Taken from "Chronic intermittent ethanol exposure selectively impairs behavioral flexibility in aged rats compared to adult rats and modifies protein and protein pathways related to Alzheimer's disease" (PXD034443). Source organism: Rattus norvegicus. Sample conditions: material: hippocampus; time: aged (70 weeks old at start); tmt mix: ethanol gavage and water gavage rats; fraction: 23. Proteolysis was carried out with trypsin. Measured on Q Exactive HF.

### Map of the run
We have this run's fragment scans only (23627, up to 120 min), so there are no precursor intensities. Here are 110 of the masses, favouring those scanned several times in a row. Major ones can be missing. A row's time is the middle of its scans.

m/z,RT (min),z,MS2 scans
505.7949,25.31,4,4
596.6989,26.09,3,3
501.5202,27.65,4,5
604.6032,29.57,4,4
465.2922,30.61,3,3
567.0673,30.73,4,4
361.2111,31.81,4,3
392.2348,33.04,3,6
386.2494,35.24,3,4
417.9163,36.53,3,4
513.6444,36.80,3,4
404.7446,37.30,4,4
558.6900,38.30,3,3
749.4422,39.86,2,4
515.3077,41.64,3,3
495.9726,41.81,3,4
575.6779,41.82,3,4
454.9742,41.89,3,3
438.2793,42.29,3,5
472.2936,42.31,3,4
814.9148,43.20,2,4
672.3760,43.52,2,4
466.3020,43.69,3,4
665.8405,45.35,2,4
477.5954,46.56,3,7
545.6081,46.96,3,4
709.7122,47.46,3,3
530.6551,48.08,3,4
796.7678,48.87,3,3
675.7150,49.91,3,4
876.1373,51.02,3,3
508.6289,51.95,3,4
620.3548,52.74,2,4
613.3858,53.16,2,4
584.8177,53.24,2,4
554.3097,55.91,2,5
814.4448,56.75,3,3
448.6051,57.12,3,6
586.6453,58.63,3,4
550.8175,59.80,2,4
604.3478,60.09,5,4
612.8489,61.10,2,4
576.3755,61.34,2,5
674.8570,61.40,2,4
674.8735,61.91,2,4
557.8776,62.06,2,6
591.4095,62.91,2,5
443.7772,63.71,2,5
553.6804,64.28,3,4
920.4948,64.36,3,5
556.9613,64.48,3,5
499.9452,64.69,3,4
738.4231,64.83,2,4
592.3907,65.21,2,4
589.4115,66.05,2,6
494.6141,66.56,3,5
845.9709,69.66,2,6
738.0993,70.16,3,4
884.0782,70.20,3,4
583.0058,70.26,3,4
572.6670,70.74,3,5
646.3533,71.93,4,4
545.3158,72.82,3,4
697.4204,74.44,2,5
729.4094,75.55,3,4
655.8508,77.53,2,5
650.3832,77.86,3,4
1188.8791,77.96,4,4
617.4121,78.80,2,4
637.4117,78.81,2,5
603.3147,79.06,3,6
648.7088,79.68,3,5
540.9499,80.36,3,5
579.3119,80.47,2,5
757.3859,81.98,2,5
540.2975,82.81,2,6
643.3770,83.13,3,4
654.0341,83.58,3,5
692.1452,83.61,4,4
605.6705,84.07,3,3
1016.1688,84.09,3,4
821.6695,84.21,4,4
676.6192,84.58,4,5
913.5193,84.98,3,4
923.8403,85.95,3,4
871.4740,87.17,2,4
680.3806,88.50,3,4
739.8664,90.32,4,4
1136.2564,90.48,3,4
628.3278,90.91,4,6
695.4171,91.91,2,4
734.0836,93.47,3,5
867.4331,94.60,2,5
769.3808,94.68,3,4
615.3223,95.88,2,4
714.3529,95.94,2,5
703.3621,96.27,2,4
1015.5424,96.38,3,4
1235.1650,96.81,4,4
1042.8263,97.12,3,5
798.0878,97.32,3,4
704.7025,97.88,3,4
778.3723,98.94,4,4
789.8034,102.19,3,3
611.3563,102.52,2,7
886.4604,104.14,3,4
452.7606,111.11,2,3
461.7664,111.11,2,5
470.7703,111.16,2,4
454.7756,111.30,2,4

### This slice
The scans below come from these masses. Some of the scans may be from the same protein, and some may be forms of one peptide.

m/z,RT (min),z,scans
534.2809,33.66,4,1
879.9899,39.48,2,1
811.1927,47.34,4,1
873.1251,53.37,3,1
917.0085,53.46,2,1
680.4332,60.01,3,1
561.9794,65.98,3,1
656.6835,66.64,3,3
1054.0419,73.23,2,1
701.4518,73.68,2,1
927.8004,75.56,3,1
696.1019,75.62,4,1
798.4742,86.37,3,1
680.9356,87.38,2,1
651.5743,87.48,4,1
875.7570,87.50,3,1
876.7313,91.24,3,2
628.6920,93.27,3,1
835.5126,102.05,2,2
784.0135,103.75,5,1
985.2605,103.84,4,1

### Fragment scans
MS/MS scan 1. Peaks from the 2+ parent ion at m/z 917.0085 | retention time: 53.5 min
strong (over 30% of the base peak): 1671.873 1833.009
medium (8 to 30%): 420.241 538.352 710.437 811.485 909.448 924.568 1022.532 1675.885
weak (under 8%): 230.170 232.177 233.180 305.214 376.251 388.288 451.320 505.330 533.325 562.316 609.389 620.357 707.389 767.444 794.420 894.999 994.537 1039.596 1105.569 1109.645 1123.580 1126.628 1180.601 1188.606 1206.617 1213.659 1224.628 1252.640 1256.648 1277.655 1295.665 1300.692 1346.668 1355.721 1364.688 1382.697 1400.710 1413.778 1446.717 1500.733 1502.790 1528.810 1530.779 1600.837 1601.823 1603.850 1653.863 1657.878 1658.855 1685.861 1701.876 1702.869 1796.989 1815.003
Ranked matches:
* (+304.21)-DLSSSDLTTASK(+304.21) (confidence 0.99)
Protein: Alpha-1-macroglobulin (A1m, Q63041)
Ions assigned: intact tag (305.214), b1 (420.241), y1 (451.320), a2 (505.330), b2 (533.325), y2 (538.352), y3 (609.389), b3 (620.357), b4 (707.389), y4 (710.437), b5 (794.420), y5 (811.485), b6 (909.448), y6 (924.568), a7 (994.537), b7 (1022.532), y7 (1039.596), b8-H2O (1105.569), b8 (1123.580), y8 (1126.628), b9-H2O (1206.617), y9 (1213.659), b9 (1224.628), b10-H2O (1277.655), b10 (1295.665), y10 (1300.692), b11-H2O (1364.688), b11 (1382.697), y11 (1413.778), precursor (1833.009)

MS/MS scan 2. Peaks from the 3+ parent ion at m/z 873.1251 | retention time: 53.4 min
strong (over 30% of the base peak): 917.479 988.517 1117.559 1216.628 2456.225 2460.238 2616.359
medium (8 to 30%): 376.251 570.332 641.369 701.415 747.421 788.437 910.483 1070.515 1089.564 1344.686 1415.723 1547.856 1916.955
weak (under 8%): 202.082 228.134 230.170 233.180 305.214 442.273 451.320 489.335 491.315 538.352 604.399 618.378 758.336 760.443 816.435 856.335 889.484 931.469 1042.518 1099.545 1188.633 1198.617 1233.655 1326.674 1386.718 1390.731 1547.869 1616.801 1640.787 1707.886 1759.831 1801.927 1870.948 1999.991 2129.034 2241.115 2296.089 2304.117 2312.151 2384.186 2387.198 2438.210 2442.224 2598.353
Ranked matches:
* (+304.21)-ALEEYC(+57.02)PSK(+304.21)DDYSK(+304.21) (confidence 0.99)
Protein: WD repeat domain 47 (Wdr47, G3V9M3)
Ions assigned: intact tag (305.214), b1 (376.251), y1 (451.320), b2 (489.335), y2 (538.352), b3 (618.378), y3 (701.415), b4 (747.421), y4 (816.435), b5 (910.483), y5 (931.469), a6 (1042.518), b6 (1070.515), y8 (1547.856), y9 (1707.886), b10 (1801.927), y10 (1870.948), b11 (1916.955), y11 (1999.991), y12 (2129.034)

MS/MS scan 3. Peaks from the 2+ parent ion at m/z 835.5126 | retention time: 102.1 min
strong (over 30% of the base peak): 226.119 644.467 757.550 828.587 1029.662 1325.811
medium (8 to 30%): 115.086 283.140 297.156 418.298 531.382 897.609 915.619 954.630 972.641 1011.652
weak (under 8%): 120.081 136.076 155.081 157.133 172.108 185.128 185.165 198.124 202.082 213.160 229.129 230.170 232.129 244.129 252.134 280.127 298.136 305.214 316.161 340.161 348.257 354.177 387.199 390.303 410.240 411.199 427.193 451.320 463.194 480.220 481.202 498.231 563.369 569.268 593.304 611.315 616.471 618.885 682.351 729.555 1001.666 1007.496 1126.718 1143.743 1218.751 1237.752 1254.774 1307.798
Ranked matches:
* (+304.21)-LIILASGGPQALVN (confidence 0.99)
Protein: Catenin beta-1 (Ctnnb1, Q9WU82)
Ions assigned: int. GP (155.081), int. LA-CO (157.133), int. LA (185.128), int. LV-CO (185.165), int. PQ-CO (198.124), int. SGG (202.082), int. LV (213.160), int. PQ (226.119), y2 (232.129), int. GPQ (283.140), int. PQA (297.156), intact tag (305.214), int. GGPQ (340.161), int. GPQA (354.177), a1 (390.303), int. PQAL (410.240), b1 (418.298), b2 (531.382), a3 (616.471), b3 (644.467), a4 (729.555), b4 (757.550), b5 (828.587), b6-H2O (897.609), b6 (915.619), b7-H2O (954.630), b7 (972.641), a8 (1001.666), b8-H2O (1011.652), b8 (1029.662), b9 (1126.718), b10-NH3 (1237.752), b10 (1254.774), b11-H2O (1307.798), b11 (1325.811)

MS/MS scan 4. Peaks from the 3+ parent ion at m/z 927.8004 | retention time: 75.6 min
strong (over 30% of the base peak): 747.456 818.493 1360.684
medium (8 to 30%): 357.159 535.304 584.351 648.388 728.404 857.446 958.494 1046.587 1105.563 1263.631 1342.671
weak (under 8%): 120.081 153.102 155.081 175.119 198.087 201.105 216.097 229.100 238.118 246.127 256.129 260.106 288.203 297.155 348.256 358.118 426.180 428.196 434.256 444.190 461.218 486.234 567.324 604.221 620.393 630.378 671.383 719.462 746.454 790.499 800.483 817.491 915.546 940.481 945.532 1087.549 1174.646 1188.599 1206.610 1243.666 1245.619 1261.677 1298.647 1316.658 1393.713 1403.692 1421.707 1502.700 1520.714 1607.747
Ranked matches:
* (+304.21)-ETLVAPMQSC(+57.02)PGTFTEGSPAQLR (confidence 0.99)
Protein: non-specific serine/threonine protein kinase (Wnk2, A0A0G2KAS8)
Ions assigned: immonium F (120.081), int. PG (155.081), y1 (175.119), int. QS-H2O (198.087), int. PM-CO (201.105), int. QS (216.097), int. PM (229.100), int. PGT-H2O (238.118), int. PGT (256.129), int. MQ (260.106), y2 (288.203), int. PAQ (297.155), int. PMQ (357.159), int. APMQ (428.196), b1 (434.256), int. PMQS (444.190), b2 (535.304), y5-NH3 (567.324), y5 (584.351), int. PMQSC(+57.02) (604.221), a3 (620.393), b3-H2O (630.378), b3 (648.388), y6 (671.383), a4 (719.462), y7 (728.404), b4 (747.456), a5 (790.499), b5-H2O (800.483), b5 (818.493), y8 (857.446), b6 (915.546), y9-H2O (940.481), y9 (958.494), b7 (1046.587), y10-H2O (1087.549), y10 (1105.563), b8 (1174.646), y11-H2O (1188.599), y11 (1206.610), b9-H2O (1243.666), y12-H2O (1245.619), b9 (1261.677), y12 (1263.631), y13-H2O (1342.671), y13 (1360.684), a10 (1393.713), b10-H2O (1403.692), b10 (1421.707), y14-H2O (1502.700), y14 (1520.714), y15 (1607.747)

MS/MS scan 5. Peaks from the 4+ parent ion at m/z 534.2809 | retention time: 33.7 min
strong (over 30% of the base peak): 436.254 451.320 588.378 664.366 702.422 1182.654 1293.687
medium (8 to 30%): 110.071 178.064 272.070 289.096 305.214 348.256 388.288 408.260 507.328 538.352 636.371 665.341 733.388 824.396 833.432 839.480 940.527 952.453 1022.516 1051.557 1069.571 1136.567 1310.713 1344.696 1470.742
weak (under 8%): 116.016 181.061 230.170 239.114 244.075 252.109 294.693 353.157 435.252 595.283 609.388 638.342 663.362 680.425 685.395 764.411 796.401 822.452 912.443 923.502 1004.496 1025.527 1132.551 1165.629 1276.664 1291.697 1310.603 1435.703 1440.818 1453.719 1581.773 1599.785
Ranked matches:
* (+304.21)-MVEC(+57.02)QLETHNHK(+304.21) (confidence 0.99)
Protein: non-specific serine/threonine protein kinase (Wnk2, A0A0G2KAS8)
Ions assigned: immonium H (110.071), int. TH (239.114), int. HN (252.109), int. C(+57.02)Q (289.096), y2^2 (294.693), intact tag (305.214), int. THN (353.157), a1 (408.260), b1 (436.254), y1 (451.320), a2 (507.328), y2 (588.378), a3 (636.371), b3 (664.366), y3-NH3 (685.395), y3 (702.422), a4 (796.401), y4-NH3 (822.452), b4 (824.396), y4 (839.480), y5-NH3 (923.502), y5 (940.527), b5 (952.453), y6-H2O (1051.557), y6 (1069.571), y7-NH3 (1165.629), y7 (1182.654), y8-NH3 (1293.687), y8 (1310.713), y9-NH3 (1453.719), y9 (1470.742), y10-H2O (1581.773), y10 (1599.785)

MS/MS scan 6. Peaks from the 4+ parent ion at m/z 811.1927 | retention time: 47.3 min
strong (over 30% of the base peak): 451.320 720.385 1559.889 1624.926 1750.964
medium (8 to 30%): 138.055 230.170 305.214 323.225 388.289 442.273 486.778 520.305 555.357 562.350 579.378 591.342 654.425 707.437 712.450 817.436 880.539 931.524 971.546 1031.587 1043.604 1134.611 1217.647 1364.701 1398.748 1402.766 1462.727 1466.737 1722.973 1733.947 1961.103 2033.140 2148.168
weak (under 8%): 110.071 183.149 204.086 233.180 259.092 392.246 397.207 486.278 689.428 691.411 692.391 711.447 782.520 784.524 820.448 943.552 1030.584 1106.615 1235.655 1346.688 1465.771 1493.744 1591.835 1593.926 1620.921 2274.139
Ranked matches:
* (+304.21)-SQAEPLSGNK(+304.21)EPLADTSSNQQK(+304.21) (confidence 0.90)
Protein: YLP motif-containing protein 1 (Ylpm1, A0A0G2JYQ3)
Ions assigned: intact tag (305.214), b1 (392.246), int. PLAD (397.207), y1 (451.320), b2 (520.305), y2-NH3 (562.350), y2 (579.378), b3 (591.342), y3-H2O (689.428), a4 (692.391), y3 (707.437), b4 (720.385), b5 (817.436), b13-H2O^2 (971.546), b10 (1620.921)

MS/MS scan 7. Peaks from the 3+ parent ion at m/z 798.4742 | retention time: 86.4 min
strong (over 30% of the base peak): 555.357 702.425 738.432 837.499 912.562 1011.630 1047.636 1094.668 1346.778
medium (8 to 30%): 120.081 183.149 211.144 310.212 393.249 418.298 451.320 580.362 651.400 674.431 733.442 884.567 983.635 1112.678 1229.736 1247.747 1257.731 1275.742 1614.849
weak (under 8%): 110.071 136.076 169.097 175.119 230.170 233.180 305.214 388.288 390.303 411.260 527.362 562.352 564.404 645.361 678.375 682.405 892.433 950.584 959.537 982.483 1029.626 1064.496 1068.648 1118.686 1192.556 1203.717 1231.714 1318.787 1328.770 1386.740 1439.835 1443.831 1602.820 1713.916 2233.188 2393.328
Ranked matches:
* (+304.21)-IHFPLVTYAPIVSAEK(+304.21) (confidence 0.99)
Protein: Tubulin alpha-8 chain (Tuba8, Q6AY56)
Ions assigned: immonium H (110.071), immonium F (120.081), immonium Y (136.076), int. AP (169.097), int. PL-CO (183.149), int. PL (211.144), intact tag (305.214), int. PLV (310.212), a1 (390.303), int. PLVT (411.260), b1 (418.298), y1 (451.320), a2 (527.362), b2 (555.357), y2-H2O (562.352), y2 (580.362), int. PLVTYA (645.361), y3 (651.400), a3 (674.431), b3 (702.425), y4 (738.432), y5 (837.499), a5 (884.567), b5 (912.562), y6 (950.584), a6 (983.635), b6 (1011.630), y7-H2O (1029.626), y7 (1047.636), b7-H2O (1094.668), b7 (1112.678), a8 (1247.747), b8-H2O (1257.731), b8 (1275.742), a9 (1318.787), b9-H2O (1328.770), b9 (1346.778), b10 (1443.831)

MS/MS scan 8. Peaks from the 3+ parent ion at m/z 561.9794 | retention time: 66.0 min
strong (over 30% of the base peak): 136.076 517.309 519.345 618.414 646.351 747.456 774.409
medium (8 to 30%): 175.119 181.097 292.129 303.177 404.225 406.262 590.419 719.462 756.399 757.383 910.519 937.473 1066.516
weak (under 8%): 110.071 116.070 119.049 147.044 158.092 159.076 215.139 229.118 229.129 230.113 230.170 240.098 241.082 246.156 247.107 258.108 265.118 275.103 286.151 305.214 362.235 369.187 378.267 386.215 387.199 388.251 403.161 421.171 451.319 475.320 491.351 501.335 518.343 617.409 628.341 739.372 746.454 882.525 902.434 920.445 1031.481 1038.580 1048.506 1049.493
Ranked matches:
* (+304.21)-TLVEYQELTGAR (confidence 0.99)
Protein: RNA-binding protein Nova-1 (Nova1, Q80WA4)
Ions assigned: immonium Y (136.076), y1-NH3 (158.092), int. TG (159.076), y1 (175.119), int. LT (215.139), int. VE (229.118), y2-NH3 (229.129), int. TGA (230.113), int. QE-H2O (240.098), y2 (246.156), int. QE (258.108), y3-NH3 (286.151), int. YQ (292.129), y3 (303.177), intact tag (305.214), a1 (378.267), y4-H2O (386.215), y4-NH3 (387.199), int. EYQ-H2O (403.161), y4 (404.225), b1 (406.262), int. EYQ (421.171), a2 (491.351), b2-H2O (501.335), y5 (517.309), b2 (519.345), a3 (590.419), b3 (618.414), y6-H2O (628.341), y6 (646.351), a4 (719.462), b4 (747.456), y7-H2O (756.399), y7-NH3 (757.383), y7 (774.409), a5 (882.525), b5 (910.519), y8-NH3 (920.445), y8 (937.473), b6 (1038.580), y9-H2O (1048.506), y9-NH3 (1049.493), y9 (1066.516)

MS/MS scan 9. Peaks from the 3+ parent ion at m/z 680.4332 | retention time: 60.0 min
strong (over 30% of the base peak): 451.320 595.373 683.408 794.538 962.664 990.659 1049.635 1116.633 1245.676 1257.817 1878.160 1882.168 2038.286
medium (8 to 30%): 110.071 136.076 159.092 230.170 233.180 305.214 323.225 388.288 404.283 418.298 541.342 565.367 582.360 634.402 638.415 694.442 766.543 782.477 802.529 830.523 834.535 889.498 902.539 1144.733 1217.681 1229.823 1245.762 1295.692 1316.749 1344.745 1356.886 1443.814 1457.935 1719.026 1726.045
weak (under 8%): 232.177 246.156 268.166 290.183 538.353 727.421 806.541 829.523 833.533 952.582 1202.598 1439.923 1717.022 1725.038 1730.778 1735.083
Ranked matches:
* (+304.21)-GK(+304.21)PVPGLVTMK(+304.21) (confidence 0.99)
Protein: Alpha-1-macroglobulin (A1m, Q63041)
Ions assigned: int. PGL (268.166), intact tag (305.214), y1 (451.320), y2 (582.360), y3 (683.408), a2 (766.543), y4 (782.477), b2 (794.538), y10-H2O^2 (830.523), y6 (952.582), a4 (962.664), b4 (990.659), y7 (1049.635), b6 (1144.733), a7 (1229.823), y9 (1245.762), b7 (1257.817), b8 (1356.886), b9-H2O (1439.923), b9 (1457.935)

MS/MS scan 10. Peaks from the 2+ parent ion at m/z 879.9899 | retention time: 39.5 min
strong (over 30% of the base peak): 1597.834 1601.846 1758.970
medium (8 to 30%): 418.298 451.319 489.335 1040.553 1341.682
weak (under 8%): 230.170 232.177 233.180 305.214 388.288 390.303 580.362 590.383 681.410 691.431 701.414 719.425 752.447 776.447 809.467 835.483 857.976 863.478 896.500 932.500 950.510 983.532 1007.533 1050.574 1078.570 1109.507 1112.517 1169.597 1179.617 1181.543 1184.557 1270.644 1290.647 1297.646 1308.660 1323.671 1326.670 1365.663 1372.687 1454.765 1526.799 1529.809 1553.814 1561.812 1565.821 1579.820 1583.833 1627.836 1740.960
Ranked matches:
* (+304.21)-LATEGSSGATEK(+304.21) (confidence 0.99)
Protein: BSD domain containing 1 (Bsdc1, A0A8I6AS17)
Ions assigned: intact tag (305.214), a1 (390.303), b1 (418.298), y1 (451.319), b2 (489.335), y2 (580.362), b3 (590.383), y3 (681.410), a4 (691.431), b4-H2O (701.414), b4 (719.425), y4 (752.447), b5 (776.447), y5 (809.467), a6 (835.483), b6 (863.478), y6 (896.500), b7-H2O (932.500), b7 (950.510), y7 (983.532), b8 (1007.533), y8 (1040.553), a9 (1050.574), b9 (1078.570), y9 (1169.597), b10 (1179.617), y10 (1270.644), b11-H2O (1290.647), b11 (1308.660), y11-H2O (1323.671), y11 (1341.682), precursor (1758.970)

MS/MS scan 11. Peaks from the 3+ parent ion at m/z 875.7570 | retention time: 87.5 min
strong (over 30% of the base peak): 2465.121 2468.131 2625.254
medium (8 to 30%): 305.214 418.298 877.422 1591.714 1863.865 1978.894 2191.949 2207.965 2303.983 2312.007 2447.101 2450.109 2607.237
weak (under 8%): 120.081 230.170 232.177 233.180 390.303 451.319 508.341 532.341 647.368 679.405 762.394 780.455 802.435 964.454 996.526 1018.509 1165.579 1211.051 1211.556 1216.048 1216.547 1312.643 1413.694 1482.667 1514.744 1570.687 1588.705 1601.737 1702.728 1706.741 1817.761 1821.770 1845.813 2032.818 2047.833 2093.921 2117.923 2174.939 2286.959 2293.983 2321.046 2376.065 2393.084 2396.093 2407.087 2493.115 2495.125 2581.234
Ranked matches:
* (+304.21)-INDDDSFTTFFSETGNGK(+304.21), carrying a sodium ion in place of a proton (+21.982 Da) at an undetermined site (confidence 0.90)
Protein: Tubulin alpha-8 chain (Tuba8, Q6AY56)
Ions assigned: immonium F (120.081), intact tag (305.214), a1 (390.303), b1 (418.298), y1 (451.319), y2 (508.341), b2 (532.341), b3 (647.368), y4 (679.405), b4 (762.394), y5 (780.455), b5 (877.422), b6 (964.454), y7 (1018.509), y8 (1165.579), y9 (1312.643), y10 (1413.694), y11 (1514.744), b13 (1845.813), y14 (1863.865), y15 (1978.894), y16 (2093.921), b16 (2117.923), b17 (2174.939), y17 (2207.965), precursor (2625.254)

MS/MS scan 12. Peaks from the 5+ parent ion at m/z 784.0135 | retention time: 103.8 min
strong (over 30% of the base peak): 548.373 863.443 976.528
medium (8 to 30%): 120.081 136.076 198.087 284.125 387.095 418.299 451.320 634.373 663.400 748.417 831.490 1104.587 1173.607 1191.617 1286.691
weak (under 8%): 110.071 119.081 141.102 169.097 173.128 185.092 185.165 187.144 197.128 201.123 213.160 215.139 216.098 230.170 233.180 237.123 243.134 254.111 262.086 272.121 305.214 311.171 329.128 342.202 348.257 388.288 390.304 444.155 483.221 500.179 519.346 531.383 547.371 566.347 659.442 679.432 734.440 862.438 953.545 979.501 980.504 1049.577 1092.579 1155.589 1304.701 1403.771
Ranked matches:
* (+304.21)-ITDNDIQSLVLEIEGTNVSTTYITC(+57.02)PADPK(+304.21) (confidence 0.99)
Protein: Cilia- and flagella-associated protein 20 (Cfap20, Q499T7)
Ions assigned: immonium Y (136.076), int. PA-CO (141.102), int. PA (169.097), int. SL-CO (173.128), int. LV-CO (185.165), int. IT-CO (187.144), int. IT-H2O (197.128), int. QS-H2O (198.087), int. SL (201.123), int. LV (213.160), int. IT (215.139), int. QS (216.098), int. LE (243.134), int. TC(+57.02) (262.086), int. PAD (284.125), intact tag (305.214), int. C(+57.02)PA (329.128), int. VLE (342.202), a1 (390.304), b1 (418.299), int. C(+57.02)PAD (444.155), y1 (451.320), b2 (519.346), y2 (548.373), b3 (634.373), y3 (663.400), y4 (734.440), b4 (748.417), y5 (831.490), b5 (863.443), b6 (976.528), b7 (1104.587), b8-H2O (1173.607), b8 (1191.617), b9-H2O (1286.691), b9 (1304.701), b10 (1403.771)

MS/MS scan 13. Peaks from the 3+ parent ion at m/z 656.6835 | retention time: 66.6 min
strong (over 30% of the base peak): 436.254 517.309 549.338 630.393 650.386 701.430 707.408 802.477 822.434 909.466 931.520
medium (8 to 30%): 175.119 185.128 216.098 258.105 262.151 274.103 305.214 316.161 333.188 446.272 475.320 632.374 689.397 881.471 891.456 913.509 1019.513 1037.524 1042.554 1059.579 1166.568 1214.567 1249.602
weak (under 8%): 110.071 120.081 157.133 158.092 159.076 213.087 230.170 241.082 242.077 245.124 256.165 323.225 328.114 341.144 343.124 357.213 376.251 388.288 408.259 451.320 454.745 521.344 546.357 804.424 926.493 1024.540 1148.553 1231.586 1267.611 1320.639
Ranked matches:
* (+304.21)-MITGDSQETAIAIASR (confidence 0.99)
Protein: Calcium-transporting ATPase type 2C member 1 (Atp2c1, Q64566)
Ions assigned: int. AI-CO (157.133), y1-NH3 (158.092), int. TG (159.076), y1 (175.119), int. AI (185.128), int. SQ (216.098), y2-NH3 (245.124), int. AIA (256.165), y2 (262.151), int. TGD (274.103), intact tag (305.214), y3-NH3 (316.161), y3 (333.188), int. TAIA (357.213), a1 (408.259), b1 (436.254), y4 (446.272), y5 (517.309), a2 (521.344), b2 (549.338), y6 (630.393), b3-H2O (632.374), b3 (650.386), b4-H2O (689.397), y7 (701.430), b4 (707.408), y8 (802.477), b5-H2O (804.424), b5 (822.434), a6 (881.471), b6-H2O (891.456), b6 (909.466), y9-H2O (913.509), y9 (931.520), b7-H2O (1019.513), b7 (1037.524), y10-NH3 (1042.554), y10 (1059.579), b8-H2O (1148.553), b8 (1166.568), b9-H2O (1249.602), b9 (1267.611), b10-H2O (1320.639)

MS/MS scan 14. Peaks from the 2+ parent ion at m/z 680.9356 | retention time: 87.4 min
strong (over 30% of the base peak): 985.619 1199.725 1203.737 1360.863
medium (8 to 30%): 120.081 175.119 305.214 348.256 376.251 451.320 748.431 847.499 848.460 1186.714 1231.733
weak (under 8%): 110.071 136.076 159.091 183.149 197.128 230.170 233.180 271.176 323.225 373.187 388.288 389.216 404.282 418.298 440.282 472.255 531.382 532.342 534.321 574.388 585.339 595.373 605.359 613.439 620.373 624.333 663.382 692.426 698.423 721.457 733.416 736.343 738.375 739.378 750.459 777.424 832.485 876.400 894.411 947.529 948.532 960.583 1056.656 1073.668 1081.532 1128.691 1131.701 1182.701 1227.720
Ranked matches:
* (+304.21)-APFQVILLR (confidence 0.99)
Protein: Transmembrane protein 201 (Tmem201, D3ZBW3)
Ions assigned: immonium F (120.081), y1 (175.119), y2-NH3 (271.176), intact tag (305.214), a1 (348.256), int. PFQ (373.187), b1 (376.251), int. PFQV (472.255), int. PFQVI (585.339), y5 (613.439), b3 (620.373), int. PFQVIL (698.423), b4 (748.431), b5 (847.499), b6 (960.583), y8 (985.619), b7 (1073.668), precursor (1360.863)

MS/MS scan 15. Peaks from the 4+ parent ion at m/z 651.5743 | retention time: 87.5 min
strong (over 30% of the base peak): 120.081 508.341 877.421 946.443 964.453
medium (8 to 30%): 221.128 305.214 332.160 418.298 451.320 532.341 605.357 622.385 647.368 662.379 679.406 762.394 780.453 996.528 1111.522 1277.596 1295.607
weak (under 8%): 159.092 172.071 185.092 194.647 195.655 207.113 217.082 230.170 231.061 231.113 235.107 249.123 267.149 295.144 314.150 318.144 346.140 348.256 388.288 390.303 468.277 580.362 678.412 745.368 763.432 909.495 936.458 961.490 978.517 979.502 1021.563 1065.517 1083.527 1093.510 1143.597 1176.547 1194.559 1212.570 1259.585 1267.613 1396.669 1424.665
Relative to scan 11, the neutral mass is about 21.98 Da lighter. The peaks in common include that scan's b3, b4, b5, b6, y1, y2, y4 and y5. Moved by the same mass: that scan's y7 to 996.528, y8 to 1143.597.
Ranked matches:
* (+304.21)-INDDDSFTTFFSETGNGK(+304.21) (confidence 0.99)
Protein: Tubulin alpha-8 chain (Tuba8, Q6AY56)
Ions assigned: immonium F (120.081), int. GN (172.071), int. SF-CO (207.113), int. SE (217.082), int. FT-CO (221.128), int. DD (231.061), int. FT-H2O (231.113), int. SF (235.107), int. FT (249.123), int. FF-CO (267.149), int. FF (295.144), intact tag (305.214), a1 (390.303), b1 (418.298), y1 (451.320), y2 (508.341), b2 (532.341), y3-NH3 (605.357), y3 (622.385), b3 (647.368), y4-NH3 (662.379), y4 (679.406), b4-NH3 (745.368), b4 (762.394), y5-NH3 (763.432), y5 (780.453), b5 (877.421), y6 (909.495), a6 (936.458), b6-H2O (946.443), b6 (964.453), y7-H2O (978.517), y7-NH3 (979.502), y7 (996.528), a7 (1083.527), b7 (1111.522), y8 (1143.597), b8-H2O (1194.559), b8 (1212.570), b9-H2O (1295.607)

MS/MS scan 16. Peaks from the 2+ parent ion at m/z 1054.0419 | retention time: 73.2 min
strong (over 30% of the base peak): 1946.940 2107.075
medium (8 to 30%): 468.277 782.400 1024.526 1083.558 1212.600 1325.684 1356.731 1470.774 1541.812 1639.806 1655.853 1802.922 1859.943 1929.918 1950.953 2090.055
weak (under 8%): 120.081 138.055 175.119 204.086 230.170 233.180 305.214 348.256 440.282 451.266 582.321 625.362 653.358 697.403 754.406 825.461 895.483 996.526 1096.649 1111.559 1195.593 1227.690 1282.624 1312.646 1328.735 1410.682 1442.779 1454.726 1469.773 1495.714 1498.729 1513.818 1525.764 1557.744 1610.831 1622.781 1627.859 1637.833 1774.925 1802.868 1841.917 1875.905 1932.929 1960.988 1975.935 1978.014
Ranked matches:
* (+304.21)-YNAELESGNQFVLYR (confidence 0.99)
Protein: a variant or close relative of T-kininogen 2 (P08932)
Ions assigned: immonium F (120.081), y1 (175.119), intact tag (305.214), a1 (440.282), y3 (451.266), b1 (468.277), b2 (582.321), a3 (625.362), b3 (653.358), y5 (697.403), a4 (754.406), b4 (782.400), y6 (825.461), b5 (895.483), y8 (996.526), b6 (1024.526), y9 (1083.558), b7 (1111.559), y10 (1212.600), b9 (1282.624), y11 (1325.684), b10 (1410.682), y12 (1454.726), y13 (1525.764), b11 (1557.744), y14-NH3 (1622.781), y14 (1639.806), precursor (2107.075)

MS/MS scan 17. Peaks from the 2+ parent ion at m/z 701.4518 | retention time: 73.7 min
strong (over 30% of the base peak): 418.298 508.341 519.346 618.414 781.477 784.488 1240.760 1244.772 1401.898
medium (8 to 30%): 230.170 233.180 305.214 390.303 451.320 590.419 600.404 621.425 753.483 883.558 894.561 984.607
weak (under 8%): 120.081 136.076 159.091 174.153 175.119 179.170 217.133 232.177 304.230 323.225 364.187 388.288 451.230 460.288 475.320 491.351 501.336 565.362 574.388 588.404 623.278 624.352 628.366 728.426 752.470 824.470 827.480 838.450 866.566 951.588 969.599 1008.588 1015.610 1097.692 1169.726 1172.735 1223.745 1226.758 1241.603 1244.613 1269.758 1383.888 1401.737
Ranked matches:
* (+304.21)-LTVYLGK(+304.21) (confidence 0.99)
Protein: Beta-arrestin-1 (Arrb1, P29066) (or a close relative)
Ions assigned: immonium Y (136.076), intact tag (305.214), int. TVY (364.187), a1 (390.303), b1 (418.298), y1 (451.320), a2 (491.351), b2-H2O (501.336), y2 (508.341), b2 (519.346), a3 (590.419), b3-H2O (600.404), b3 (618.414), y3 (621.425), a4 (753.483), b4 (781.477), y4 (784.488), a5 (866.566), y5 (883.558), b5 (894.561), b6 (951.588), y6 (984.607), precursor (1401.898)

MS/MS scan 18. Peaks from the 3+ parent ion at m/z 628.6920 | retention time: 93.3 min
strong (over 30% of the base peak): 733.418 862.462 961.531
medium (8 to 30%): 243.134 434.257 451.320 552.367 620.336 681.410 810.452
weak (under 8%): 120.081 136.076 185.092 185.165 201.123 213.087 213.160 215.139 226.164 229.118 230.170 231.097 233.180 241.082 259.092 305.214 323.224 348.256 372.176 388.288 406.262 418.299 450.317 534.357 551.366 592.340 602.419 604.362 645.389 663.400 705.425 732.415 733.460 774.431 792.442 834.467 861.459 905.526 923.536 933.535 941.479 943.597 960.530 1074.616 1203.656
Ranked matches:
* (+304.21)-EWLEVLEETK(+304.21) (confidence 0.99)
Protein: Exocyst complex component 8 (Exoc8, O54924)
Ions assigned: int. VL-CO (185.165), int. EV-CO (201.123), int. ET-H2O (213.087), int. VL (213.160), int. LE-CO (215.139), y1^2 (226.164), int. EV (229.118), int. ET (231.097), int. EE-H2O (241.082), int. LE (243.134), int. EE (259.092), intact tag (305.214), int. LEE (372.176), a1 (406.262), b1 (434.257), y1 (451.320), y2-H2O (534.357), y2 (552.367), a2 (592.340), b2 (620.336), y3-H2O (663.400), y3 (681.410), a3 (705.425), b3 (733.418), y4-H2O (792.442), y4 (810.452), a4 (834.467), b4 (862.462), y5-H2O (905.526), y5 (923.536), a5 (933.535), b5 (961.531), b6 (1074.616), b7 (1203.656)

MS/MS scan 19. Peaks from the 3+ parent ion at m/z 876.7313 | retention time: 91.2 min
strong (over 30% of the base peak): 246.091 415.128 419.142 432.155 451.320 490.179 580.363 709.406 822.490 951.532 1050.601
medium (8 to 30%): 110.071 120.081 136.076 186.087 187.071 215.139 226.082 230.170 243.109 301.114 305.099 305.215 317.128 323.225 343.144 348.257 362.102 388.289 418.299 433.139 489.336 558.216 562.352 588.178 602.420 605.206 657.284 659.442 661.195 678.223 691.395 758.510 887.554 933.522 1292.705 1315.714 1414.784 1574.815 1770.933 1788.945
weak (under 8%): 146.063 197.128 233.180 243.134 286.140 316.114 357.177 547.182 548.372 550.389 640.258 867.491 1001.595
Ranked matches:
* (+42.01)-MMNADMDAVDAENQVELEEK(+304.21) (confidence 0.99)
Protein: Short coiled-coil protein (Scoc, Q5RJZ6)
Ions assigned: a1 (146.063), int. NA (186.087), int. AD (187.071), int. EL-CO (215.139), int. NQ (243.109), int. EL (243.134), int. MN (246.091), int. DAV (286.140), int. NAD (301.114), b2 (305.099), intact tag (305.215), int. DAE (316.114), int. MNA (317.128), int. QVE (357.177), int. DMD (362.102), b3 (419.142), int. MNAD (432.155), int. ADMD (433.139), y1 (451.320), b4 (490.179), y2-H2O (562.352), y2 (580.363), b5-NH3 (588.178), b5 (605.206), y3-H2O (691.395), y3 (709.406), y4 (822.490), y5-H2O (933.522), y5 (951.532), y6 (1050.601), y8 (1292.705)

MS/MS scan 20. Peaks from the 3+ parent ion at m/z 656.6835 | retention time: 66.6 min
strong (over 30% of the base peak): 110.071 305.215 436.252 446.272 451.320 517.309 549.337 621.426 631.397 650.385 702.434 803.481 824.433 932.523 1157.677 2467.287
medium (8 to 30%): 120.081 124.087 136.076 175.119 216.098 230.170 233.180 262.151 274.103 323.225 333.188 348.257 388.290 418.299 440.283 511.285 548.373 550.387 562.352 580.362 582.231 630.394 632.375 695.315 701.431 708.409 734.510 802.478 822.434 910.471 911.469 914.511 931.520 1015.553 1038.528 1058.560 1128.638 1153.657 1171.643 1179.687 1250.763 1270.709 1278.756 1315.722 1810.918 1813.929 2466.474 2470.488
Same precursor as scan 13 and at about the same time. Recurring here: that scan's y2, y3, y4, y5, y6, y7, y8 and y9.
Ranked matches:
* (+304.21)-MITGDSQETAIAIASR (confidence 0.99)
Protein: Calcium-transporting ATPase type 2C member 1 (Atp2c1, Q64566)
Ions assigned: y1 (175.119), y2 (262.151), int. TGD (274.103), intact tag (305.215), y3 (333.188), b1 (436.252), y4 (446.272), y5 (517.309), b2 (549.337), y6 (630.394), b3-H2O (632.375), b3 (650.385), y7 (701.431), y8 (802.478), b5 (822.434), y9 (931.520)

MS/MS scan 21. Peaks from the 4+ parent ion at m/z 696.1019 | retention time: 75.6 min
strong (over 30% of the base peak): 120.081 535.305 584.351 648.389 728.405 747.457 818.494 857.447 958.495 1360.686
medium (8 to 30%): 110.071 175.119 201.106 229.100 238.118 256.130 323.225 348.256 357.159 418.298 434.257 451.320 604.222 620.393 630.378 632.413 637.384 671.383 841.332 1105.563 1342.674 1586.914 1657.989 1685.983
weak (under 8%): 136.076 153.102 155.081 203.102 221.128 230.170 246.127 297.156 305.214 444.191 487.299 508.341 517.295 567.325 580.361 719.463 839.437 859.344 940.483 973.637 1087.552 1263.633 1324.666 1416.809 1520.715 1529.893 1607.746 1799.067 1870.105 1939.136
The same neutral mass as scan 4, at another charge and at about the same time. The peaks in common include that scan's y7, y8, y9, y10, y12, y13, y14 and y15.
Ranked matches:
* (+304.21)-ETLVAPMQSC(+57.02)PGTFTEGSPAQLR (confidence 0.99)
Protein: non-specific serine/threonine protein kinase (Wnk2, A0A0G2KAS8)
Ions assigned: immonium F (120.081), int. PG (155.081), y1 (175.119), int. PM-CO (201.106), int. PM (229.100), int. PGT-H2O (238.118), int. PGT (256.130), int. PAQ (297.156), intact tag (305.214), int. PMQ (357.159), b1 (434.257), int. PMQS (444.191), y4 (487.299), b2-H2O (517.295), b2 (535.305), y5-NH3 (567.325), y5 (584.351), int. PMQSC(+57.02) (604.222), a3 (620.393), b3-H2O (630.378), b3 (648.389), y6 (671.383), a4 (719.463), y7 (728.405), b4 (747.457), b5 (818.494), y8-H2O (839.437), y8 (857.447), y9-H2O (940.483), y9 (958.495), y10-H2O (1087.552), y10 (1105.563), y12 (1263.633), y13-H2O (1342.674), y13 (1360.686), y14 (1520.715), y15 (1607.746)

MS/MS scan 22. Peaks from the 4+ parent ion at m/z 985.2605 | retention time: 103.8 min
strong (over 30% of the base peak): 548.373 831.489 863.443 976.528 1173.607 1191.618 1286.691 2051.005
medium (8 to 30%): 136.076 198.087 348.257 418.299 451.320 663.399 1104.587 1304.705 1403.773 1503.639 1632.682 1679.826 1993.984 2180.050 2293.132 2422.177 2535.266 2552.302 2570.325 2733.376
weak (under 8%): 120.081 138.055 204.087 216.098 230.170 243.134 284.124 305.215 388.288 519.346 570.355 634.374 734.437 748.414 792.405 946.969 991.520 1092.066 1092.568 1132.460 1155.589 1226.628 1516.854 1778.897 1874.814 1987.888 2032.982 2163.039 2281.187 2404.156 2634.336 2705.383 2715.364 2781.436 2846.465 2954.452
Ranked matches: unassigned

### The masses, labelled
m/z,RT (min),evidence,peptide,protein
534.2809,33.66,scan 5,(+304.21)-MVEC(+57.02)QLETHNHK(+304.21),Wnk2
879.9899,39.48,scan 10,(+304.21)-LATEGSSGATEK(+304.21),Bsdc1
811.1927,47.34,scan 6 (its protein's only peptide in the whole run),(+304.21)-SQAEPLSGNK(+304.21)EPLADTSSNQQK(+304.21),Ylpm1 (rests on one peptide)
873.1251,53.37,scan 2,(+304.21)-ALEEYC(+57.02)PSK(+304.21)DDYSK(+304.21),Wdr47
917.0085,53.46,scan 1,(+304.21)-DLSSSDLTTASK(+304.21),A1m
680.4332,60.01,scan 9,(+304.21)-GK(+304.21)PVPGLVTMK(+304.21),A1m
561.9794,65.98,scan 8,(+304.21)-TLVEYQELTGAR,Nova1
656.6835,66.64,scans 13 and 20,(+304.21)-MITGDSQETAIAIASR,Atp2c1
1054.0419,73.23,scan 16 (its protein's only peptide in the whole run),(+304.21)-YNAELESGNQFVLYR,a variant or close relative of T-kininogen 2 (P08932) (rests on one peptide)
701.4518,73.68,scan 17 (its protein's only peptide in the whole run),(+304.21)-LTVYLGK(+304.21),Arrb1 (or a close relative) (rests on one peptide)
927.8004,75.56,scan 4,(+304.21)-ETLVAPMQSC(+57.02)PGTFTEGSPAQLR,Wnk2
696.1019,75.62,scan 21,(+304.21)-ETLVAPMQSC(+57.02)PGTFTEGSPAQLR,Wnk2
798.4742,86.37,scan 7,(+304.21)-IHFPLVTYAPIVSAEK(+304.21),Tuba8
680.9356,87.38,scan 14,(+304.21)-APFQVILLR,Tmem201
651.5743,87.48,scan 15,(+304.21)-INDDDSFTTFFSETGNGK(+304.21),Tuba8
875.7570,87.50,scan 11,(+304.21)-INDDDSFTTFFSETGNGK(+304.21) + a sodium ion in place of a proton (+21.982 Da) (site open),Tuba8
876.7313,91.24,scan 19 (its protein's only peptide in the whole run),(+42.01)-MMNADMDAVDAENQVELEEK(+304.21),Scoc (rests on one peptide)
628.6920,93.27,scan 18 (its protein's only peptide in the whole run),(+304.21)-EWLEVLEETK(+304.21),Exoc8 (rests on one peptide)
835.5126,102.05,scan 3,(+304.21)-LIILASGGPQALVN,Ctnnb1
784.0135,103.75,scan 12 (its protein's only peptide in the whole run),(+304.21)-ITDNDIQSLVLEIEGTNVSTTYITC(+57.02)PADPK(+304.21),Cfap20 (rests on one peptide)
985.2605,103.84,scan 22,unlabelled,-

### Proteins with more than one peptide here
- Scans 1 and 9: 2 peptides of Alpha-1-macroglobulin (A1m, Q63041). These scans cover residues 255-265 and 1245-1256 of its 1500 residues.
- Scans 4, 5 and 21: 2 peptides of non-specific serine/threonine protein kinase (Wnk2, A0A0G2KAS8). These scans cover residues 1153-1164 and 1648-1670 of its 2153 residues.
- Scans 7, 11 and 15: 2 peptides of Tubulin alpha-8 chain (Tuba8, Q6AY56). These scans cover residues 43-60 and 265-280 of its 449 residues.